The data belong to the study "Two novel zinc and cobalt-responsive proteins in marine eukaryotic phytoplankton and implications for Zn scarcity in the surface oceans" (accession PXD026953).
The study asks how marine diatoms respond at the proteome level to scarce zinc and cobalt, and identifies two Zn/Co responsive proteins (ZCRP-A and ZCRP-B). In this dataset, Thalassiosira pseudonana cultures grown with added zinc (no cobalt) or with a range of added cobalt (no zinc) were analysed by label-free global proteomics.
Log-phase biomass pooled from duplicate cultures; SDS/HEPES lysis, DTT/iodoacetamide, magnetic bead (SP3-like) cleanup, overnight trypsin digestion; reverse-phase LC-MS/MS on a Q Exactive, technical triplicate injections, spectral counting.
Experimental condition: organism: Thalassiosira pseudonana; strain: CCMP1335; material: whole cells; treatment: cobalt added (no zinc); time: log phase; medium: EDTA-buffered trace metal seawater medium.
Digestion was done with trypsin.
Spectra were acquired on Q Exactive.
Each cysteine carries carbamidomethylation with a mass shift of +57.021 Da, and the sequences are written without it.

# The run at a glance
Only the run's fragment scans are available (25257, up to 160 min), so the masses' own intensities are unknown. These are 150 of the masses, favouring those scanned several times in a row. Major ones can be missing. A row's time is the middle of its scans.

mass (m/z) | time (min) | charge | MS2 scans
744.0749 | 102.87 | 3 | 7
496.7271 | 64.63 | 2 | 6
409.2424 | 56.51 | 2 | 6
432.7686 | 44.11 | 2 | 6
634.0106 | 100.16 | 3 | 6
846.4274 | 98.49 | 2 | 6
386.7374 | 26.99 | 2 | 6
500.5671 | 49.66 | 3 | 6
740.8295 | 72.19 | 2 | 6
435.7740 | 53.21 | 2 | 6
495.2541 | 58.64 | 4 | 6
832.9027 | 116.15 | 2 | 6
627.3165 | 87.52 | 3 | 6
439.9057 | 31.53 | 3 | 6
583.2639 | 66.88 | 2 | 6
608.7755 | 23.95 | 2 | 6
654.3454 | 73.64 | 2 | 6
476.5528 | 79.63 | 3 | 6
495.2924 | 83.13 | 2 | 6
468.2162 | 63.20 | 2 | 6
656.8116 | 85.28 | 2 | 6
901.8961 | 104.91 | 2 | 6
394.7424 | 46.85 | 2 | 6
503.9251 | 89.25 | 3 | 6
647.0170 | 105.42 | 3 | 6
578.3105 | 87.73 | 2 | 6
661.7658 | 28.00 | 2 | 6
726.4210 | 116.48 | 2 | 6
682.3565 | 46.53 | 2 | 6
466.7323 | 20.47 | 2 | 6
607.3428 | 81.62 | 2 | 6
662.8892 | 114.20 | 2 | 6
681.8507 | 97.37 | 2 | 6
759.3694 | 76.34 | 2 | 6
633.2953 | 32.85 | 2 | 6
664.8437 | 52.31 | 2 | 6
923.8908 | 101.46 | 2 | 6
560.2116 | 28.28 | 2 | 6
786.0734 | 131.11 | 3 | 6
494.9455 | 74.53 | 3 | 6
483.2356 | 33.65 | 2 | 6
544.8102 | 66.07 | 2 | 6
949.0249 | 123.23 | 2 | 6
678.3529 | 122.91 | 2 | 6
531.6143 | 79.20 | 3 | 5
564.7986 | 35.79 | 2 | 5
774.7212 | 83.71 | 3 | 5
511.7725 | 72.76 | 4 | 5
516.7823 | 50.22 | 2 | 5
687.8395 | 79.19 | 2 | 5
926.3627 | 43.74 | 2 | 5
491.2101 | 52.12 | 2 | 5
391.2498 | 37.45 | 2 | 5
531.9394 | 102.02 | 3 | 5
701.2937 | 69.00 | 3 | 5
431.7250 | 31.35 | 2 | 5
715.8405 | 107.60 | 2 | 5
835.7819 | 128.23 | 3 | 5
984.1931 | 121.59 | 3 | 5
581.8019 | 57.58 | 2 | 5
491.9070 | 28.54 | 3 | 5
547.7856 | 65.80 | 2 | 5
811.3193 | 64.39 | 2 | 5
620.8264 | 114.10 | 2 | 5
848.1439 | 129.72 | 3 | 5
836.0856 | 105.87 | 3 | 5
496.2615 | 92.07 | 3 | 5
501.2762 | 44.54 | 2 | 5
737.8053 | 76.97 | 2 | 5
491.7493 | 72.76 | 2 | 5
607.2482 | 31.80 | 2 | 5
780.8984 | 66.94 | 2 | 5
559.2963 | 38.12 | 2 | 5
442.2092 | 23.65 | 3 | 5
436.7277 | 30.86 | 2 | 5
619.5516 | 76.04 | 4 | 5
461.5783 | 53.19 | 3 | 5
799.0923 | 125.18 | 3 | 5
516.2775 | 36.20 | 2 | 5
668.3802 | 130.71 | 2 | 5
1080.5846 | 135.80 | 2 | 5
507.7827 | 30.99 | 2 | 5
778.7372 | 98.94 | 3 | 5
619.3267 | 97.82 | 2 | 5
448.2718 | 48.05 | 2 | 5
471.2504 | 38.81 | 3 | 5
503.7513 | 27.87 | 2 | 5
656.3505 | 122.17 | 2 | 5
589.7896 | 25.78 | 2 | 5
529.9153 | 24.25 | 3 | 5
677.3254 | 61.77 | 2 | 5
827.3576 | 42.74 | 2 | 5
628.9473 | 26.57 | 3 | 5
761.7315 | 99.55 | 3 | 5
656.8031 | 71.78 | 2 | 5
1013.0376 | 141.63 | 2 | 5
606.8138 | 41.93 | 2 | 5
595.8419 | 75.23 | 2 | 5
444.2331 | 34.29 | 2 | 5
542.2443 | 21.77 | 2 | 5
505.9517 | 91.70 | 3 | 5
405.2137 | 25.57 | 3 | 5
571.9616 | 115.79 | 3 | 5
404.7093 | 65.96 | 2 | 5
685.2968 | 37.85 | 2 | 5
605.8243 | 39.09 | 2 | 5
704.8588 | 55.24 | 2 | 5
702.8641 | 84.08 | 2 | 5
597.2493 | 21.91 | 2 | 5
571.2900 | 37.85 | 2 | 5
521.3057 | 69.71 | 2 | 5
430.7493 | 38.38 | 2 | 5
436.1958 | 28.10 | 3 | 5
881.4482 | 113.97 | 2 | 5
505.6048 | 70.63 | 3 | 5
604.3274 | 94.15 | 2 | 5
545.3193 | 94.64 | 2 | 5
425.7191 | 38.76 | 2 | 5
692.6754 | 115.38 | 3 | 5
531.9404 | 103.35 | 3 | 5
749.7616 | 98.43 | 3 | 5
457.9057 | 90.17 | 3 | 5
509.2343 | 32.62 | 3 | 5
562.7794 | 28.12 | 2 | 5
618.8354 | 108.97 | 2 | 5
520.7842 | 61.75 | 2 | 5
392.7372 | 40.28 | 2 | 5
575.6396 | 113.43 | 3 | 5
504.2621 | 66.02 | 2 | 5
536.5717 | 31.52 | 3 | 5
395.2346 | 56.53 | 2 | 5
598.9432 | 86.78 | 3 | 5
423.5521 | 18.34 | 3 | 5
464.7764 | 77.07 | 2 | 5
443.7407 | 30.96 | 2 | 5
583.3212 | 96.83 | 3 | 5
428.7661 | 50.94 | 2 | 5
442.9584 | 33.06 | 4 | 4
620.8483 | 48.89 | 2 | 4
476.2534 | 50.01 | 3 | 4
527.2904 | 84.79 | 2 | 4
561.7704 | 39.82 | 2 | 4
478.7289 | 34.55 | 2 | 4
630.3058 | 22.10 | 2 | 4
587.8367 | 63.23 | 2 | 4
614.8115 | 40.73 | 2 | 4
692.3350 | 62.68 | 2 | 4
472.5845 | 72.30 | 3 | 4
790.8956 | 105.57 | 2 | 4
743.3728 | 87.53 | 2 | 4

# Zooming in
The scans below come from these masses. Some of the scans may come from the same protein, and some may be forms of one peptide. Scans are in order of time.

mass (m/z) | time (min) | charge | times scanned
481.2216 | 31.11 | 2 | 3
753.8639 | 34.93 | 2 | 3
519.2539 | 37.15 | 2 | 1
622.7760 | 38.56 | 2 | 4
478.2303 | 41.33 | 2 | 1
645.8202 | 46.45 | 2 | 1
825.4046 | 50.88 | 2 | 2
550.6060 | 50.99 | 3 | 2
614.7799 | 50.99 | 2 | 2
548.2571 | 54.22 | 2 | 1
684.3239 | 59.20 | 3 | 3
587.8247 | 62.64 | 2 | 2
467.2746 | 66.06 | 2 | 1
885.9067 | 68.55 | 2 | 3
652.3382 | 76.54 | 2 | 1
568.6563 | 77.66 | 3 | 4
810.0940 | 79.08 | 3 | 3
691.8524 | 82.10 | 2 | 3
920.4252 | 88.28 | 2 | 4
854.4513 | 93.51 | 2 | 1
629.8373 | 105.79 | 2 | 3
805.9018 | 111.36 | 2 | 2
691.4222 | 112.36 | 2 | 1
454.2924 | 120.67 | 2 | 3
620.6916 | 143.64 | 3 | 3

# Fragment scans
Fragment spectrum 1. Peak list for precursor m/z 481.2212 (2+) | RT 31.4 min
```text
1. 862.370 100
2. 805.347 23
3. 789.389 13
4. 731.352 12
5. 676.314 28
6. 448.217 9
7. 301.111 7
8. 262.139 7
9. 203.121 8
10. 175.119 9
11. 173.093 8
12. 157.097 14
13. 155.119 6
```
Assigned peaks:
y2 +DK	262.139
y3 +W	448.217
y7	805.347
y8 +G	862.370
b2 +VG	157.097
Best hit: VGGGENWDK [0.99]
Protein: FAD-binding PCMH-type domain-containing protein (THAPSDRAFT_bd1810, B8LE89, Thalassiosira pseudonana)

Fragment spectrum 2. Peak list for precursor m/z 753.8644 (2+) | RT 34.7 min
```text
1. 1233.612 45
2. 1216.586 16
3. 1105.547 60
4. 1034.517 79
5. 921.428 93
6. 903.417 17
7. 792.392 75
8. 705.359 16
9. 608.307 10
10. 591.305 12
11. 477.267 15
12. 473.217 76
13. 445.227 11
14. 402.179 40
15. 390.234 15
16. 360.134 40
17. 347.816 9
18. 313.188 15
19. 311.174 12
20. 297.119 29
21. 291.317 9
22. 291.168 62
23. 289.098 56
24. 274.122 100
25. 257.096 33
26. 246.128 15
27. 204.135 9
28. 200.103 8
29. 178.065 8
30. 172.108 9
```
Assigned peaks:
y2 +GK	204.135
y3 +S	291.168
y4 +V	390.234
y5 +S	477.267
y6 +N	591.305
y7 +N	705.359
y8 +S	792.392
y9 +E	921.428
y10 +I	1034.517
y11 +A	1105.547
y12 +Q	1233.612
b2 +LC	274.122
b3 +Q	402.179
b4 +A	473.217
b11	1216.586
y9-H2O	903.417
y12-H2O²⁺	608.307
a2	246.128
a4	445.227
internal QA-CO	172.108
internal QA	200.103
internal CQ	289.098
internal QAI	313.188
internal CQA	360.134
Best hit: LCQAIESNNSVSGK [0.99]
Protein: NAD(P)-binding domain-containing protein (THAPSDRAFT_269557, B8LBQ0, Thalassiosira pseudonana)

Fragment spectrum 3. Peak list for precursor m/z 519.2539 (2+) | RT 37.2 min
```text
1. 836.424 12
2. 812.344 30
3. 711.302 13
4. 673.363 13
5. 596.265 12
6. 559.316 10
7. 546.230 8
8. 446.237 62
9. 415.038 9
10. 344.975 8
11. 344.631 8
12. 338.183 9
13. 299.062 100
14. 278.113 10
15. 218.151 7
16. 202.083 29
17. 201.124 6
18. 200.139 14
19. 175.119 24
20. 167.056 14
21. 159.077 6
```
Assigned peaks:
y1 +R	175.119
y4 +PSS	446.237
y5 +L	559.316
y6 +N	673.363
y7 +Y	836.424
b2 +SN	202.083
Best hit: SNYNLPSSR [0.99]
Protein: VWFA domain-containing protein (THAPSDRAFT_2674, B8BV17, Thalassiosira pseudonana)

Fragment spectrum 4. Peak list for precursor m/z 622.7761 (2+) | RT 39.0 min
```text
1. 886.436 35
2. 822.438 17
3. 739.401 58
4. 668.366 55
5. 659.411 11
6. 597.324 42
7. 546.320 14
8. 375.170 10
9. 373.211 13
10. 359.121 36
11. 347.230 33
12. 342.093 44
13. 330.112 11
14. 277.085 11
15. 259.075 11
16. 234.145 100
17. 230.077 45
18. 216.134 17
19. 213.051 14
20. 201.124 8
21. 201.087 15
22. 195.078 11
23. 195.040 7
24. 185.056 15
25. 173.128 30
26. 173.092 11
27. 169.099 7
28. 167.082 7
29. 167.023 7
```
Assigned peaks:
y2 +SK	234.145
y3 +I	347.230
y5 +SY	597.324
y6 +A	668.366
y7 +A	739.401
y8 +M[Oxidation]	886.436
b2 +DN	230.077
b3 +E	359.121
y2-H2O	216.134
y8-CH4SO	822.438
b2-NH3	213.051
b3-NH3	342.093
internal IS-CO	173.128
internal IS	201.124
internal EM[Oxidation]-H2O	259.075
internal EM[Oxidation]	277.085
Best hit: DNEM[Oxidation]AASYISK [0.99]
Protein: NAD(P)-binding domain-containing protein (THAPSDRAFT_269557, B8LBQ0, Thalassiosira pseudonana)

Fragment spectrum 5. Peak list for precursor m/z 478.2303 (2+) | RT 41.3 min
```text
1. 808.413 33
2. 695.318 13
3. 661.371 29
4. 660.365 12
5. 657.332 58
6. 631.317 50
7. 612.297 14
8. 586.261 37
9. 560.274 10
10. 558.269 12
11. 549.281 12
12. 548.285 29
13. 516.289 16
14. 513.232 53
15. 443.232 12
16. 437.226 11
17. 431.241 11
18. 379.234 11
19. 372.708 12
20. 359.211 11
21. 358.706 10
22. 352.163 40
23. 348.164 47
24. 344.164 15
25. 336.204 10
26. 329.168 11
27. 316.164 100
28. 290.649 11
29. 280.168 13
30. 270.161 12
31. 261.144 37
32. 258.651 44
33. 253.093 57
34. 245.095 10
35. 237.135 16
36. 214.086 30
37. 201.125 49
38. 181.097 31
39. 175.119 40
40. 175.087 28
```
Assigned peaks:
y2 +LE	261.144
y4 +HD	513.232
y5 +V	612.297
b2 +M[Oxidation]P	245.095
b3 +V	344.164
b4 +V	443.232
b5²⁺ +H	290.649
b6 +D	695.318
b6²⁺	348.164
b2-CH4SO	181.097
b3-CH4SO	280.168
b4-CH4SO	379.234
b5-CH4SO	516.289
b6-CH4SO	631.317
internal VVH	336.204
internal VHD	352.163
internal PVVHD	548.285
internal PVVHDL	661.371
Best hit: M[Oxidation]PVVHDLE [0.99]
Protein: NAD(P)-binding domain-containing protein (THAPSDRAFT_269557, B8LBQ0, Thalassiosira pseudonana)

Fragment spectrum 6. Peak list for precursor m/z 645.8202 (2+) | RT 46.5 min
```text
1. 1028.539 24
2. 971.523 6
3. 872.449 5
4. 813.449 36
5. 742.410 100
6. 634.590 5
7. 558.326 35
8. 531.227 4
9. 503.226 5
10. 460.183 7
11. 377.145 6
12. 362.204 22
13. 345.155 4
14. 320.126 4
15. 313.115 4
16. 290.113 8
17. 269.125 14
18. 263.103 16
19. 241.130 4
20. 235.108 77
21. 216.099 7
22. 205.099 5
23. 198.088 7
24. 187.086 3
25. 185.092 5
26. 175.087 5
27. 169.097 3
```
Assigned peaks:
y4	362.204
y6 +PV	558.326
y8 +PS	742.410
y9 +A	813.449
y11 +GT	971.523
y12 +G	1028.539
b2 +DF	263.103
b3 +G	320.126
b4 +G	377.145
b5-H2O	460.183
a2	235.108
internal AP	169.097
internal PS	185.092
internal GGT-H2O	198.088
internal FG	205.099
internal GGT	216.099
Best hit: DFGGTAPSPVSGAK [0.99]
Protein: Uncharacterized protein (THAPSDRAFT_11731, B8CFE1, Thalassiosira pseudonana)

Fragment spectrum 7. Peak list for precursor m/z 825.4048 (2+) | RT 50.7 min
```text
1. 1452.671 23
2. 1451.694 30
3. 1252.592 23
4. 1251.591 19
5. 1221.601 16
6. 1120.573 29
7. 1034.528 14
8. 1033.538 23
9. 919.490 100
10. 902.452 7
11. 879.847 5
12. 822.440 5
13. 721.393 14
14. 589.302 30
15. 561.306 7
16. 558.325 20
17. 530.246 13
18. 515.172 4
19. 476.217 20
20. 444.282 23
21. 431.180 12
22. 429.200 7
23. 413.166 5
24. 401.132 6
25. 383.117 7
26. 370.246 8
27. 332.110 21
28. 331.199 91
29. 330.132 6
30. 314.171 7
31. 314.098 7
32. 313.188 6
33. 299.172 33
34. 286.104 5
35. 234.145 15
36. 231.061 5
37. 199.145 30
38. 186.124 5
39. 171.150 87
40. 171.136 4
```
Assigned peaks:
y2 +SK	234.145
y3 +P	331.199
y4 +L	444.282
y5 +N	558.325
y6 +Y	721.393
y7 +T	822.440
y8 +P	919.490
y9 +N	1033.538
y10 +S	1120.573
b2 +VV	199.145
b3 +D	314.171
b4 +D	429.200
b5 +T	530.246
y3-H2O	313.188
a2	171.150
internal DD	231.061
internal DDT-H2O	314.098
internal VDD	330.132
internal DDT	332.110
internal VDDT	431.180
internal NPTY	476.217
internal PTYNL	589.302
Best hit: VVDDTSNPTYNLPSK [0.99]
Protein: FAD-binding PCMH-type domain-containing protein (THAPSDRAFT_bd1810, B8LE89, Thalassiosira pseudonana)

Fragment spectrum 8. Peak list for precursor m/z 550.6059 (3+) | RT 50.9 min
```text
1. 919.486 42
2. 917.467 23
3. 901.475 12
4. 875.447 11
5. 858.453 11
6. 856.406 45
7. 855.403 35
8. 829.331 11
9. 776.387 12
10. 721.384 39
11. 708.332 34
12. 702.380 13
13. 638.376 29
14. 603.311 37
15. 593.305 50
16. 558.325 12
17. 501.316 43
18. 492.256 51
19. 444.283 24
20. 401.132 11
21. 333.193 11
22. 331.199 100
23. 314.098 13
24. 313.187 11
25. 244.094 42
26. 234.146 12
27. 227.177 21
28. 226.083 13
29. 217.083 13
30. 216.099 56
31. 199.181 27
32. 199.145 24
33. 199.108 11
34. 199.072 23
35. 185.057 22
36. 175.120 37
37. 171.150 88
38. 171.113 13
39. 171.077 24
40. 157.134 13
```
The same neutral mass as scan 7, in a different charge state and at about the same time. Recurring here: scan 7's b2, y2, y3, y4, y5, y6 and y8.
Assigned peaks:
y2 +SK	234.146
y3 +P	331.199
y4 +L	444.283
y5 +N	558.325
y6 +Y	721.384
y8 +PT	919.486
b2 +VV	199.145
y3-H2O	313.187
y8-H2O	901.475
a2	171.150
Best hit: VVDDTSNPTYNLPSK [0.99]
Protein: FAD-binding PCMH-type domain-containing protein (THAPSDRAFT_bd1810, B8LE89, Thalassiosira pseudonana)

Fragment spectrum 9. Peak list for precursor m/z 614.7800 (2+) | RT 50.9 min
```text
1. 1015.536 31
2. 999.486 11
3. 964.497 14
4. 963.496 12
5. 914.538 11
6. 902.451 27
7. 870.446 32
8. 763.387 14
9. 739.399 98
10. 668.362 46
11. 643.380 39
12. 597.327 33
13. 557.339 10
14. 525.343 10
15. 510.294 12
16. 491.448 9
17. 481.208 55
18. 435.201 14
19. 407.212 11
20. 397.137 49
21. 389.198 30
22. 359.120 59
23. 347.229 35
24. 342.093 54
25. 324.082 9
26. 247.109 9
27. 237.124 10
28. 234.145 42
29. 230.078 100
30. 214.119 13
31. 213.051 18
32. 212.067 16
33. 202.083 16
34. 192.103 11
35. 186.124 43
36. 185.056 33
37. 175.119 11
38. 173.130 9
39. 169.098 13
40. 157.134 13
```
Relative to scan 4, the neutral mass is about 15.99 Da lighter. Recurring here: that scan's b2, b3, y2, y3, y5, y6 and y7. Moved by the same mass: that scan's y8 to 870.446.
Assigned peaks:
y2 +SK	234.145
y3 +I	347.229
y4 +Y	510.294
y5 +S	597.327
y6 +A	668.362
y7 +A	739.399
y8 +M	870.446
y9 +E	999.486
b2 +DN	230.078
b3 +E	359.120
b2-H2O	212.067
b2-NH3	213.051
b3-NH3	342.093
a2	202.083
Best hit: DNEMAASYISK [0.99]
Protein: NAD(P)-binding domain-containing protein (THAPSDRAFT_269557, B8LBQ0, Thalassiosira pseudonana)

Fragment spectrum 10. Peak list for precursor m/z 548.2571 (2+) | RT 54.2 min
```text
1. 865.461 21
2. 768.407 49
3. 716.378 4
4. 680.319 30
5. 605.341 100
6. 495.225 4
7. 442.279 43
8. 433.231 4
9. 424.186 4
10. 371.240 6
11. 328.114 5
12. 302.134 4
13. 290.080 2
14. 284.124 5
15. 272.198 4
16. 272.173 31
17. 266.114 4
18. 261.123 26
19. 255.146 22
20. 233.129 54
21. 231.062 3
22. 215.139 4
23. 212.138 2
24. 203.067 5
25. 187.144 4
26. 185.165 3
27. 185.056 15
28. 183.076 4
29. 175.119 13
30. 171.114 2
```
Assigned peaks:
y1 +R	175.119
y2 +P	272.173
y3 +V	371.240
y4 +A	442.279
y5 +Y	605.341
y6 +Y	768.407
y7 +P	865.461
y7²⁺	433.231
b2 +DD	231.062
b3 +P	328.114
y2-NH3	255.146
a2	203.067
internal AV	171.114
internal PY-CO	233.129
internal PY	261.123
internal PYY	424.186
internal PYYA	495.225
Best hit: DDPYYAVPR [0.99]
Protein: ethanolamine-phosphate cytidylyltransferase (THAPSDRAFT_20823, B8BQX1, Thalassiosira pseudonana)

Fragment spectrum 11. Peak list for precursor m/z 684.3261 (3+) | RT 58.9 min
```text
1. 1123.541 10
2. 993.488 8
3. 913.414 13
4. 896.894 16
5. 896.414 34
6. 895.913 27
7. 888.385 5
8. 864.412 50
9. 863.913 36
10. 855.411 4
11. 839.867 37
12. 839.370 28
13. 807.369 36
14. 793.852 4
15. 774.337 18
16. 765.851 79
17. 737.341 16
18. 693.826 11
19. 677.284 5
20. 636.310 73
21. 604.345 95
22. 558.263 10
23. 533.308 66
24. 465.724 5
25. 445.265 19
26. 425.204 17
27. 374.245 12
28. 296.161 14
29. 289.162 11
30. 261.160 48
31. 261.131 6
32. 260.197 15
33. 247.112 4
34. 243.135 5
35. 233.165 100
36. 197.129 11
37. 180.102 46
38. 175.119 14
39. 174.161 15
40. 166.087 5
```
Assigned peaks:
y1 +R	175.119
y3 +NR	445.265
y8²⁺	465.724
y10²⁺ +AN	558.263
y12²⁺ +GV	636.310
y13²⁺ +D	693.826
y14²⁺ +S	737.341
y15²⁺ +G	765.851
y16²⁺ +M[Oxidation]	839.370
y17²⁺ +L	895.913
b2 +FI	261.160
b3 +L	374.245
y8-NH3	913.414
y16-CH4SO²⁺	807.369
y17-CH4SO²⁺	863.913
a2	233.165
y16²⁺ 13C	839.867
y17-CH4SO²⁺ 13C	864.412
y17²⁺ 13C	896.414
Best hit: FILM[Oxidation]GSDGVANPSGEDNRR [0.99]
Protein: NAD(P)-binding domain-containing protein (THAPSDRAFT_269557, B8LBQ0, Thalassiosira pseudonana)

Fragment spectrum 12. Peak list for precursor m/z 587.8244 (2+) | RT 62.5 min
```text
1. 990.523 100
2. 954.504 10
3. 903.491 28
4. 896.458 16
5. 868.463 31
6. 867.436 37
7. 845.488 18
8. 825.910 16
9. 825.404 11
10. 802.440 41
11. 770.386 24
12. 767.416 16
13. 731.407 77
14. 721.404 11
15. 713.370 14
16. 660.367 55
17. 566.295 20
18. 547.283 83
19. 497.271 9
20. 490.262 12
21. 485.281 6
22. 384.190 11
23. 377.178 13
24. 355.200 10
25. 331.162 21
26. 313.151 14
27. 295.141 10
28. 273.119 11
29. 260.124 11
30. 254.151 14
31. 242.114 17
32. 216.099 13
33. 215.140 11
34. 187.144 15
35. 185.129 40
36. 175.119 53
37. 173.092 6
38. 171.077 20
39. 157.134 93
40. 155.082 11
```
Assigned peaks:
y1 +R	175.119
y3 +SD	377.178
y4 +L	490.262
y5 +G	547.283
y6 +I	660.367
y7 +A	731.407
y8 +A	802.440
y9 +T	903.491
y10 +S	990.523
b2 +AI	185.129
y2-NH3	273.119
b3-H2O	254.151
b4-H2O	355.200
b6-H2O	497.271
a2	157.134
internal TA-H2O	155.082
internal TA	173.092
internal STA-H2O	242.114
internal STA	260.124
internal STAA	331.162
Best hit: AISTAAIGLSDR [0.99]
Protein: Uncharacterized protein (THAPSDRAFT_11731, B8CFE1, Thalassiosira pseudonana)

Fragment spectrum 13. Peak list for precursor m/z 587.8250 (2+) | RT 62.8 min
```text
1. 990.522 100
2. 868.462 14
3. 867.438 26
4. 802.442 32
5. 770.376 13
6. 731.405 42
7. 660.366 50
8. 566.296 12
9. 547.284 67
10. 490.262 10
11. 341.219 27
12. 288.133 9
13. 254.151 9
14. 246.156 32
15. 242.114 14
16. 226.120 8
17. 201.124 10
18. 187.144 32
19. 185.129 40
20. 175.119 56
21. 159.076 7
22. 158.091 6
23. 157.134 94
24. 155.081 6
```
The same precursor as scan 12 and at about the same time. Recurring here: that scan's b2, y1, y4, y5, y6, y7, y8 and y10.
Assigned peaks:
y1 +R	175.119
y4 +LSD	490.262
y5 +G	547.284
y6 +I	660.366
y7 +A	731.405
y8 +A	802.442
y10 +ST	990.522
b2 +AI	185.129
y1-NH3	158.091
b3-H2O	254.151
a2	157.134
internal IS	201.124
Best hit: AISTAAIGLSDR [0.99]
Protein: Uncharacterized protein (THAPSDRAFT_11731, B8CFE1, Thalassiosira pseudonana)

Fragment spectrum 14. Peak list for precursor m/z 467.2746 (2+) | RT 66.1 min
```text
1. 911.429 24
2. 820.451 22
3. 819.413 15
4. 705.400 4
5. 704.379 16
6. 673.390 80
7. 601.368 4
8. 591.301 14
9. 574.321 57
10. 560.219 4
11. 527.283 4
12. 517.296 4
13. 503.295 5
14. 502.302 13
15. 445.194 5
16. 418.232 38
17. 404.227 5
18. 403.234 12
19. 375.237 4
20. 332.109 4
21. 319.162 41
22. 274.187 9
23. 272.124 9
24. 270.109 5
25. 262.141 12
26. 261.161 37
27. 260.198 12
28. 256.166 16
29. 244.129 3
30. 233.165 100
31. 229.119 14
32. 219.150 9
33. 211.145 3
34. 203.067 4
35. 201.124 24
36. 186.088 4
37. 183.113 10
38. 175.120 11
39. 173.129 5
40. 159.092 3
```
Assigned peaks:
y2 +DK	262.141
y3 +G	319.162
y4 +V	418.232
y5 +V	517.296
y6 +G	574.321
y7 +V	673.390
b2 +LF	261.161
y2-H2O	244.129
a2	233.165
internal VGV	256.166
internal VGD	272.124
internal FVGV	403.234
Best hit: LFVGVVGDK [0.99]
Protein: ethanolamine-phosphate cytidylyltransferase (THAPSDRAFT_20823, B8BQX1, Thalassiosira pseudonana)

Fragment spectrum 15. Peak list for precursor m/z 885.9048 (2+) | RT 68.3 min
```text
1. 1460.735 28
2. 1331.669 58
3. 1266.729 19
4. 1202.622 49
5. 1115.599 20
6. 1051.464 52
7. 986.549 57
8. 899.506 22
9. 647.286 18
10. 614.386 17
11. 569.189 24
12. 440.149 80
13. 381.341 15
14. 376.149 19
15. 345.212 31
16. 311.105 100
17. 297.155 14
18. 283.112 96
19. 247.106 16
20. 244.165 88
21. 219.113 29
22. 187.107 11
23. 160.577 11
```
Assigned peaks:
y2 +PK	244.165
y3 +T	345.212
y6 +GLV	614.386
y10	986.549
y11 +E	1115.599
y12 +S	1202.622
y13 +E	1331.669
b2 +M[Oxidation]Y	311.105
b3 +E	440.149
b4 +E	569.189
b2-CH4SO	247.106
b3-CH4SO	376.149
a2	283.112
Best hit: M[Oxidation]YEESESGVEGLVTPK [0.99]
Protein: Uncharacterized protein (THAPSDRAFT_7678, B8C776, Thalassiosira pseudonana)

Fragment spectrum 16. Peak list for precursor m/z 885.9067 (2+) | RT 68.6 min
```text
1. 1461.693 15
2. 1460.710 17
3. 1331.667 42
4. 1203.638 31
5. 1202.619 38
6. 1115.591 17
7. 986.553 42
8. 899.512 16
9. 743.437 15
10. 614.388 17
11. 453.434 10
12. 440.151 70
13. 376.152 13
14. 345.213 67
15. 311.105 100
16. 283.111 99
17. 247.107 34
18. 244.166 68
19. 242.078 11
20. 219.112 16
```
Same precursor as scan 15 and at about the same time. The peaks in common include scan 15's b3, y2, y3, y6, y10, y11, y12 and y13.
Assigned peaks:
y2 +PK	244.166
y3 +T	345.213
y6 +GLV	614.388
y7 +E	743.437
y9 +GV	899.512
y10 +S	986.553
y11 +E	1115.591
y12 +S	1202.619
y13 +E	1331.667
y14 +E	1460.710
b2 +M[Oxidation]Y	311.105
b3 +E	440.151
b2-CH4SO	247.107
b3-CH4SO	376.152
a2	283.111
Best hit: M[Oxidation]YEESESGVEGLVTPK [0.99]
Protein: Uncharacterized protein (THAPSDRAFT_7678, B8C776, Thalassiosira pseudonana)

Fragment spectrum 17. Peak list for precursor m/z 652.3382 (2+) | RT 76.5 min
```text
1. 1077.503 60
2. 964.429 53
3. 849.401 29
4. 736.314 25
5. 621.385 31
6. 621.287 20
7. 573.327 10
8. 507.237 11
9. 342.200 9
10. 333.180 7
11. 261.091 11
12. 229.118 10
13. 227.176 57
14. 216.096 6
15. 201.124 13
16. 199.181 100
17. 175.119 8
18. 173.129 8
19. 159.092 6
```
Assigned peaks:
y3 +GEK	333.180
y5 +SS	507.237
y6 +N	621.287
y7 +D	736.314
y8 +L	849.401
y9 +D	964.429
y10 +L	1077.503
b2 +LL	227.176
a2	199.181
internal LD-CO	201.124
internal LD	229.118
Best hit: LLLDLDNSSGEK [0.99]
Protein: Uncharacterized protein (THAPSDRAFT_11731, B8CFE1, Thalassiosira pseudonana)

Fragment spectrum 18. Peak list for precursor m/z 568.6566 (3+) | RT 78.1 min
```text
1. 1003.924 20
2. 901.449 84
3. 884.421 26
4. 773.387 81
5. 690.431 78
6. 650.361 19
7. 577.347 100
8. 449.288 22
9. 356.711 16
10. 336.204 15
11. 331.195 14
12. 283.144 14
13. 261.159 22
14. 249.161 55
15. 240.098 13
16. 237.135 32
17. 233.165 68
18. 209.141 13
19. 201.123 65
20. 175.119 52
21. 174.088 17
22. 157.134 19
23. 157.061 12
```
Assigned peaks:
y1 +R	175.119
y6	773.387
y7 +Q	901.449
b2 +HV	237.135
b3 +V	336.204
b4 +L	449.288
b5 +Q	577.347
b6 +L	690.431
y7-NH3	884.421
b11-NH3²⁺	650.361
a2	209.141
Best hit: HVVLQLLQQEQNVR [0.99]
Protein: NAD(P)-binding domain-containing protein (THAPSDRAFT_269557, B8LBQ0, Thalassiosira pseudonana)

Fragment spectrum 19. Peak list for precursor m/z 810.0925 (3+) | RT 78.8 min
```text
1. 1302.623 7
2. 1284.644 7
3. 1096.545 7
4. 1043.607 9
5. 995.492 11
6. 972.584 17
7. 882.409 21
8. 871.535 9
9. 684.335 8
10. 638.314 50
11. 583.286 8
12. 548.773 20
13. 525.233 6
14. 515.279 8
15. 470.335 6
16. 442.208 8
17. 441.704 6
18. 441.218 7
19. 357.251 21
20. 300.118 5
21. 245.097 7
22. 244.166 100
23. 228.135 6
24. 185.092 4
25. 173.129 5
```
Assigned peaks:
y2 +PK	244.166
y3 +I	357.251
y4 +I	470.335
y8	871.535
y9 +T	972.584
y10 +A	1043.607
b6	638.314
b8 +PM[Oxidation]	882.409
b9 +I	995.492
b10 +T	1096.545
internal SP	185.092
internal NI	228.135
internal PM[Oxidation]	245.097
internal PDS	300.118
internal PDSPQ	525.233
Best hit: IPDSPQPM[Oxidation]ITSTTATSSNIIIPK [0.90]
Protein: FAD-binding PCMH-type domain-containing protein (THAPSDRAFT_bd1810, B8LE89, Thalassiosira pseudonana)

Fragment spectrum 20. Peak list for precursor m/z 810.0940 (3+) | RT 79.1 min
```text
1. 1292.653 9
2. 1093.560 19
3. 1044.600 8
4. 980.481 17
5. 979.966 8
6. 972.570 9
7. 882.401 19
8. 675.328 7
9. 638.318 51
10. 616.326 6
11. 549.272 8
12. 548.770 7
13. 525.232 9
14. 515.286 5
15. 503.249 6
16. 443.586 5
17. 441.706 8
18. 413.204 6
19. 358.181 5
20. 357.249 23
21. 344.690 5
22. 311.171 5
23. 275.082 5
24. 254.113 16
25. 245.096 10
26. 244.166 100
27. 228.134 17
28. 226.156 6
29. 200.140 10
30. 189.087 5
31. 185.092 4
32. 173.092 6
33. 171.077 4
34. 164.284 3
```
Same precursor as scan 19 and at about the same time. The peaks in common include scan 19's b6, b8, y2, y3 and y9.
Assigned peaks:
y2 +PK	244.166
y3 +I	357.249
y9	972.570
b4	413.204
b6 +PQ	638.318
b8 +PM[Oxidation]	882.401
y2-H2O	226.156
internal TS-H2O	171.077
internal TA	173.092
internal SP	185.092
internal TS	189.087
internal NI-CO	200.140
internal NI	228.134
internal PM[Oxidation]	245.096
internal PM[Oxidation]I	358.181
internal PDSPQ	525.232
Best hit: IPDSPQPM[Oxidation]ITSTTATSSNIIIPK [0.90]
Protein: FAD-binding PCMH-type domain-containing protein (THAPSDRAFT_bd1810, B8LE89, Thalassiosira pseudonana)

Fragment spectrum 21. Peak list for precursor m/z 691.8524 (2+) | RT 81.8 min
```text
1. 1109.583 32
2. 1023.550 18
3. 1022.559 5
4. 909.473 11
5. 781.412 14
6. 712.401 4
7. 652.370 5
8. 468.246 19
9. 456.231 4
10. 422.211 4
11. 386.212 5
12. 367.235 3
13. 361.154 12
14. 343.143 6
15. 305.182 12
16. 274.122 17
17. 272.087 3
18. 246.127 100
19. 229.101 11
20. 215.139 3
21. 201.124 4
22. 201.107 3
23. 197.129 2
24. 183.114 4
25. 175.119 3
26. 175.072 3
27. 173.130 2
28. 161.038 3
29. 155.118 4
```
Assigned peaks:
y3 +GTK	305.182
y4 +Y	468.246
y6 +AI	652.370
y7 +E	781.412
y8 +Q	909.473
y9 +L	1022.559
y10 +S	1109.583
b2 +CI	274.122
b3 +S	361.154
b3-H2O	343.143
b4-H2O	456.231
a2	246.127
internal IS-CO	173.130
internal IS-H2O	183.114
internal IS	201.124
Best hit: CISLQEAIYGTK [0.99]
Protein: FAD-binding PCMH-type domain-containing protein (THAPSDRAFT_bd1810, B8LE89, Thalassiosira pseudonana)

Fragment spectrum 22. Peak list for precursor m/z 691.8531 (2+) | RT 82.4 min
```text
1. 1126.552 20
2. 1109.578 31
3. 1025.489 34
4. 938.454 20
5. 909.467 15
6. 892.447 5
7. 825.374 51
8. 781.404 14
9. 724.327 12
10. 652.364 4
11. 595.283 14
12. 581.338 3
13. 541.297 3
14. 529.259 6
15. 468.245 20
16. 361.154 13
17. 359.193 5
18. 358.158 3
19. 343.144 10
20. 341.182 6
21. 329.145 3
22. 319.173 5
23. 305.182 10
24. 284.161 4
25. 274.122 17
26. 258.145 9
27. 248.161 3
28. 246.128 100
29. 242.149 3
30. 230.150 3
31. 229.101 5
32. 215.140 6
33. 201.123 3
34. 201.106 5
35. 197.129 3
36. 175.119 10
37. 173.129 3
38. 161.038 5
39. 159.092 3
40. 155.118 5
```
The same precursor as scan 21. The peaks in common include scan 21's b2, b3, y3, y4, y6, y7, y8 and y10.
Assigned peaks:
y2 +TK	248.161
y3 +G	305.182
y4 +Y	468.245
y6 +AI	652.364
y7 +E	781.404
y8 +Q	909.467
y10 +SL	1109.578
b2 +CI	274.122
b3 +S	361.154
y2-H2O	230.150
y8-NH3	892.447
b3-H2O	343.144
a2	246.128
internal IS-CO	173.129
internal IS	201.123
internal LQ	242.149
internal QEA	329.145
Best hit: CISLQEAIYGTK [0.99]
Protein: FAD-binding PCMH-type domain-containing protein (THAPSDRAFT_bd1810, B8LE89, Thalassiosira pseudonana)

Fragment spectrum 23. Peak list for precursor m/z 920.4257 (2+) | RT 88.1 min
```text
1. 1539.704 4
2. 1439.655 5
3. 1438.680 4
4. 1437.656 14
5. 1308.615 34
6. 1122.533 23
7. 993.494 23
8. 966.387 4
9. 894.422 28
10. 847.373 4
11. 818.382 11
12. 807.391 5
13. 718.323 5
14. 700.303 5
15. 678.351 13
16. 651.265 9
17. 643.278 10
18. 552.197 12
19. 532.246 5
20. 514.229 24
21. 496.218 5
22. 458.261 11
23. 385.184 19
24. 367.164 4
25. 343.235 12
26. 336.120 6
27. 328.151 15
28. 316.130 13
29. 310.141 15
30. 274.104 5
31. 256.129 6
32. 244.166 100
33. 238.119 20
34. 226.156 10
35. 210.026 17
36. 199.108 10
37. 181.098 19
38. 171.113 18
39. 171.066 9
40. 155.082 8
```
Assigned peaks:
y2 +PK	244.166
y3 +V	343.235
y4 +D	458.261
y6 +GY	678.351
y7 +E	807.391
y8 +S	894.422
y9 +V	993.494
y10 +E	1122.533
y11 +W	1308.615
y12 +E	1437.656
y14²⁺ +PT	818.382
b5	532.246
b6 +W	718.323
y2-H2O	226.156
b4-H2O	385.184
b5-H2O	514.229
internal GP	155.082
internal PT-CO	171.113
internal PT-H2O	181.098
internal PT	199.108
internal GPT-H2O	238.119
internal GPT	256.129
internal SEG	274.104
internal PTE-H2O	310.141
internal EW	316.130
internal PTE	328.151
internal GYD	336.120
internal PTEWE	643.278
Best hit: FGPTEWEVSEGYDVPK [0.99]
Protein: FAD-binding PCMH-type domain-containing protein (THAPSDRAFT_bd1810, B8LE89, Thalassiosira pseudonana)

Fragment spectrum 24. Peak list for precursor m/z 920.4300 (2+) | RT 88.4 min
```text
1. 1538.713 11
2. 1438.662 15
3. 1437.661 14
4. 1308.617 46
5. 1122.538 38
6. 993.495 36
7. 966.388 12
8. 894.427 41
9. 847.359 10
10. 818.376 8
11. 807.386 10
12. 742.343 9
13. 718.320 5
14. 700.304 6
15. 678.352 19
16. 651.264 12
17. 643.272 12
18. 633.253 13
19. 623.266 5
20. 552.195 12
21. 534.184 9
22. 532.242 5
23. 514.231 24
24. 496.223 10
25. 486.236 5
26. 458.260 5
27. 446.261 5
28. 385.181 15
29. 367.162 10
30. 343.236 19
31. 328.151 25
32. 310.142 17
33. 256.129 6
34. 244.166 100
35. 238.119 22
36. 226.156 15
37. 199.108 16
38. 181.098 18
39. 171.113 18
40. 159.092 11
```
Same precursor as scan 23 and at about the same time. The peaks in common include that scan's y6, y7, y8, y9, y10, y11, y12 and y14²⁺.
Assigned peaks:
y2 +PK	244.166
y3 +V	343.236
y4 +D	458.260
y6 +GY	678.352
y7 +E	807.386
y8 +S	894.427
y9 +V	993.495
y10 +E	1122.538
y11 +W	1308.617
y12 +E	1437.661
y13 +T	1538.713
y14²⁺ +P	818.376
b5	532.242
b6 +W	718.320
b7 +E	847.359
y2-H2O	226.156
b4-H2O	385.181
b5-H2O	514.231
b6-H2O	700.304
internal PT-CO	171.113
internal PT-H2O	181.098
internal PT	199.108
internal GPT-H2O	238.119
internal GPT	256.129
internal PTE-H2O	310.142
internal PTE	328.151
internal PTEWE	643.272
internal PTEWEV	742.343
immonium W	159.092
y12 13C	1438.662
Best hit: FGPTEWEVSEGYDVPK [0.90]
Protein: FAD-binding PCMH-type domain-containing protein (THAPSDRAFT_bd1810, B8LE89, Thalassiosira pseudonana)

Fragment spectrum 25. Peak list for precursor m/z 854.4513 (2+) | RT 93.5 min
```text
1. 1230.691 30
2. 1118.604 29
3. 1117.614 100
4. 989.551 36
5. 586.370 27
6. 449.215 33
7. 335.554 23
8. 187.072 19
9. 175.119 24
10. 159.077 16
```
Assigned peaks:
y1 +R	175.119
y5	586.370
y8 +QQF	989.551
y9 +Q	1117.614
y10 +I	1230.691
Best hit: GYGGAAIQQQFVQALR isolated at M+1 [0.90]
Protein: VWFA domain-containing protein (THAPSDRAFT_2674, B8BV17, Thalassiosira pseudonana)

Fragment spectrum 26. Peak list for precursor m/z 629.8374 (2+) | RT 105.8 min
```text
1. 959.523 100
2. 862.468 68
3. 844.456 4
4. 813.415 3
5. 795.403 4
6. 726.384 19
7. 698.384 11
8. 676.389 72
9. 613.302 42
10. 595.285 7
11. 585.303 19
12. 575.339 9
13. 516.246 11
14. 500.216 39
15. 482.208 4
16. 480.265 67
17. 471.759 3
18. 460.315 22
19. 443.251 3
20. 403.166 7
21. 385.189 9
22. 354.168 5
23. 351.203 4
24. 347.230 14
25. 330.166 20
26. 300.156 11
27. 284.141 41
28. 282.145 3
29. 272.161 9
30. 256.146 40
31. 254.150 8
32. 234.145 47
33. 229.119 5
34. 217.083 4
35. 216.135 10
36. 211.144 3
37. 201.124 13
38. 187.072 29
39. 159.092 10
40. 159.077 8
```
Assigned peaks:
y2 +SK	234.145
y3 +I	347.230
y4 +L	460.315
y5 +D	575.339
y6 +T	676.389
y7 +W	862.468
y8 +P	959.523
y8²⁺	480.265
b2 +AD	187.072
b3 +L	300.156
y2-H2O	216.135
y7-H2O	844.456
b3-H2O	282.145
a2	159.077
a3	272.161
internal IS	201.124
internal LP	211.144
internal TD	217.083
internal DL	229.119
internal PW-CO	256.146
internal PW	284.141
internal TDL	330.166
internal PWT	385.189
internal TDLI	443.251
internal PWTD	500.216
internal WTDL	516.246
internal PWTDL	613.302
internal PWTDLI	726.384
immonium W	159.092
Best hit: ADLPWTDLISK [0.99]
Protein: FAD-binding PCMH-type domain-containing protein (THAPSDRAFT_bd1810, B8LE89, Thalassiosira pseudonana)

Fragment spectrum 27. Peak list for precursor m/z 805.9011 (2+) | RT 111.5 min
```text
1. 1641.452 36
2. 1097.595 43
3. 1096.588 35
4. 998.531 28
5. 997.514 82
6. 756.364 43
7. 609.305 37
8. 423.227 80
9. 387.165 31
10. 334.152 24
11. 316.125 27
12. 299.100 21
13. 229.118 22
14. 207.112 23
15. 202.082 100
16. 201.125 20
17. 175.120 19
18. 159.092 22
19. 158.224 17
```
Assigned peaks:
y3 +FEK	423.227
y4 +W	609.305
y5 +F	756.364
y7 +LQ	997.514
y8 +V	1096.588
b2 +SN	202.082
b3 +N	316.125
b4 +A	387.165
b3-NH3	299.100
immonium W	159.092
y8 13C	1097.595
Best hit: SNNAQVLQFWFEK [0.99]
Protein: Uncharacterized protein (THAPSDRAFT_7678, B8C776, Thalassiosira pseudonana)

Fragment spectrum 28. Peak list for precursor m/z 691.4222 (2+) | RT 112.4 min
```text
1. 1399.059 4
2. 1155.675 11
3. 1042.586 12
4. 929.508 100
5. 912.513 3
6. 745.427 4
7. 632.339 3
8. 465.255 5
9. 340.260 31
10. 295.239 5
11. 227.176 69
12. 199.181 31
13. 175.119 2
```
Assigned peaks:
y1 +R	175.119
y5	632.339
y6 +L	745.427
y8 +PS	929.508
y8²⁺	465.255
y9 +L	1042.586
y10 +L	1155.675
b2 +IL	227.176
b3 +L	340.260
a2	199.181
Best hit: ILLLPSLQEISR [0.99]
Protein: Uncharacterized protein (THAPSDRAFT_11731, B8CFE1, Thalassiosira pseudonana)

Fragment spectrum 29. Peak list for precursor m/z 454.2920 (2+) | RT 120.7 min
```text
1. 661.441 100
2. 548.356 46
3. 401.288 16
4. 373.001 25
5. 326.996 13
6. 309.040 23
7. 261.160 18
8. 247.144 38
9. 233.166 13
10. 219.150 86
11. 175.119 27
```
Assigned peaks:
y1 +R	175.119
y3 +LL	401.288
y4 +F	548.356
y5 +L	661.441
b2 +FV	247.144
a2	219.150
internal LF-CO	233.166
internal LF	261.160
Best hit: FVLFLLR [0.99]
Protein: NAD(P)-binding domain-containing protein (THAPSDRAFT_269557, B8LBQ0, Thalassiosira pseudonana)

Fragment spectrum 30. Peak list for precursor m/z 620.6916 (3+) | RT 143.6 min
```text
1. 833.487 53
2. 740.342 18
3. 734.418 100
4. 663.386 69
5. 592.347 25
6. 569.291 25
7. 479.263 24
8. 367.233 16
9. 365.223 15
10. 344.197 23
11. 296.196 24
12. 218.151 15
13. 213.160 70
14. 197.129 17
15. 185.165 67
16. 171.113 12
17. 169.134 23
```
Assigned peaks:
y2 +AK	218.151
y3 +F	365.223
y4 +N	479.263
y5 +I	592.347
y6 +A	663.386
y7 +A	734.418
y8 +V	833.487
b2 +VL	213.160
a2	185.165
internal PV-CO	169.134
internal VA	171.113
internal PV	197.129
internal PVV	296.196
internal FPV	344.197
internal PVVA	367.233
internal PVVASD	569.291
Best hit: VLFPVVASDVVAAINFAK [0.90]
Protein: FAD-binding PCMH-type domain-containing protein (THAPSDRAFT_bd1810, B8LE89, Thalassiosira pseudonana)

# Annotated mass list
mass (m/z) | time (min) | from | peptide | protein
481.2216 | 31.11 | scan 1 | VGGGENWDK | FAD-binding PCMH-type domain-containing protein (B8LE89)
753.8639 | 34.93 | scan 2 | LCQAIESNNSVSGK | NAD(P)-binding domain-containing protein (B8LBQ0)
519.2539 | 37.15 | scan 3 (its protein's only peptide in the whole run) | SNYNLPSSR | VWFA domain-containing protein (B8BV17) (rests on one peptide)
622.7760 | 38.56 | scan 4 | DNEM[Oxidation]AASYISK | NAD(P)-binding domain-containing protein (B8LBQ0)
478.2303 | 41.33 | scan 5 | M[Oxidation]PVVHDLE | NAD(P)-binding domain-containing protein (B8LBQ0)
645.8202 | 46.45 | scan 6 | DFGGTAPSPVSGAK | Uncharacterized protein (B8CFE1)
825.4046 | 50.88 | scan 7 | VVDDTSNPTYNLPSK | FAD-binding PCMH-type domain-containing protein (B8LE89)
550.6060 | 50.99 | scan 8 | VVDDTSNPTYNLPSK | FAD-binding PCMH-type domain-containing protein (B8LE89)
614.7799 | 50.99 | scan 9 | DNEMAASYISK | NAD(P)-binding domain-containing protein (B8LBQ0)
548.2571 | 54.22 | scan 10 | DDPYYAVPR | ethanolamine-phosphate cytidylyltransferase (B8BQX1)
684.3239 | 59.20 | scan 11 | FILM[Oxidation]GSDGVANPSGEDNRR | NAD(P)-binding domain-containing protein (B8LBQ0)
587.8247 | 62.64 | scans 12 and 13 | AISTAAIGLSDR | Uncharacterized protein (B8CFE1)
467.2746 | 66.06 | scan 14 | LFVGVVGDK | ethanolamine-phosphate cytidylyltransferase (B8BQX1)
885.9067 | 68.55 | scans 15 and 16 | M[Oxidation]YEESESGVEGLVTPK | Uncharacterized protein (B8C776)
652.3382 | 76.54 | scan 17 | LLLDLDNSSGEK | Uncharacterized protein (B8CFE1)
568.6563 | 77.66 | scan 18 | HVVLQLLQQEQNVR | NAD(P)-binding domain-containing protein (B8LBQ0)
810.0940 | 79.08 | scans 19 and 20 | IPDSPQPM[Oxidation]ITSTTATSSNIIIPK | FAD-binding PCMH-type domain-containing protein (B8LE89)
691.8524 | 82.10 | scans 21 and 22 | CISLQEAIYGTK | FAD-binding PCMH-type domain-containing protein (B8LE89)
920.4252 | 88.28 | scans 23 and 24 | FGPTEWEVSEGYDVPK | FAD-binding PCMH-type domain-containing protein (B8LE89)
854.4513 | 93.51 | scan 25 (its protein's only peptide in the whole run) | GYGGAAIQQQFVQALR isolated at M+1 | VWFA domain-containing protein (B8BV17) (rests on one peptide)
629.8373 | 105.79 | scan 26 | ADLPWTDLISK | FAD-binding PCMH-type domain-containing protein (B8LE89)
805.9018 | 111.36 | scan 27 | SNNAQVLQFWFEK | Uncharacterized protein (B8C776)
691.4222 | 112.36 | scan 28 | ILLLPSLQEISR | Uncharacterized protein (B8CFE1)
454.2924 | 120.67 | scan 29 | FVLFLLR | NAD(P)-binding domain-containing protein (B8LBQ0)
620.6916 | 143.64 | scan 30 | VLFPVVASDVVAAINFAK | FAD-binding PCMH-type domain-containing protein (B8LE89)

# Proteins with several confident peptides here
- Scans 1, 7, 8, 19, 20, 21, 22, 23, 24, 26 and 30: 7 peptides of FAD-binding PCMH-type domain-containing protein (THAPSDRAFT_bd1810, B8LE89, Thalassiosira pseudonana). These scans cover residues 34-44, 133-165, 236-244, 314-329, 519-541 and 657-668 of its 737 residues.
- Scans 2, 4, 5, 9, 11, 18 and 29: 6 peptides of NAD(P)-binding domain-containing protein (THAPSDRAFT_269557, B8LBQ0, Thalassiosira pseudonana). These scans cover residues 19-32, 115-128, 132-150, 156-162, 170-180 and 249-256 of its 256 residues.
- Scans 3 and 25: 2 peptides of VWFA domain-containing protein (THAPSDRAFT_2674, B8BV17, Thalassiosira pseudonana). These scans cover residues 46-54 and 240-255 of its 395 residues.
- Scans 6, 12, 13, 17 and 28: 4 peptides of Uncharacterized protein (THAPSDRAFT_11731, B8CFE1, Thalassiosira pseudonana). These scans cover residues 80-93, 193-204, 218-229 and 242-253 of its 395 residues.
- Scans 10 and 14: 2 peptides of ethanolamine-phosphate cytidylyltransferase (THAPSDRAFT_20823, B8BQX1, Thalassiosira pseudonana). These scans cover residues 435-443 and 509-517 of its 556 residues.
- Scans 15, 16 and 27: 2 peptides of Uncharacterized protein (THAPSDRAFT_7678, B8C776, Thalassiosira pseudonana). These scans cover residues 167-179 and 249-264 of its 301 residues.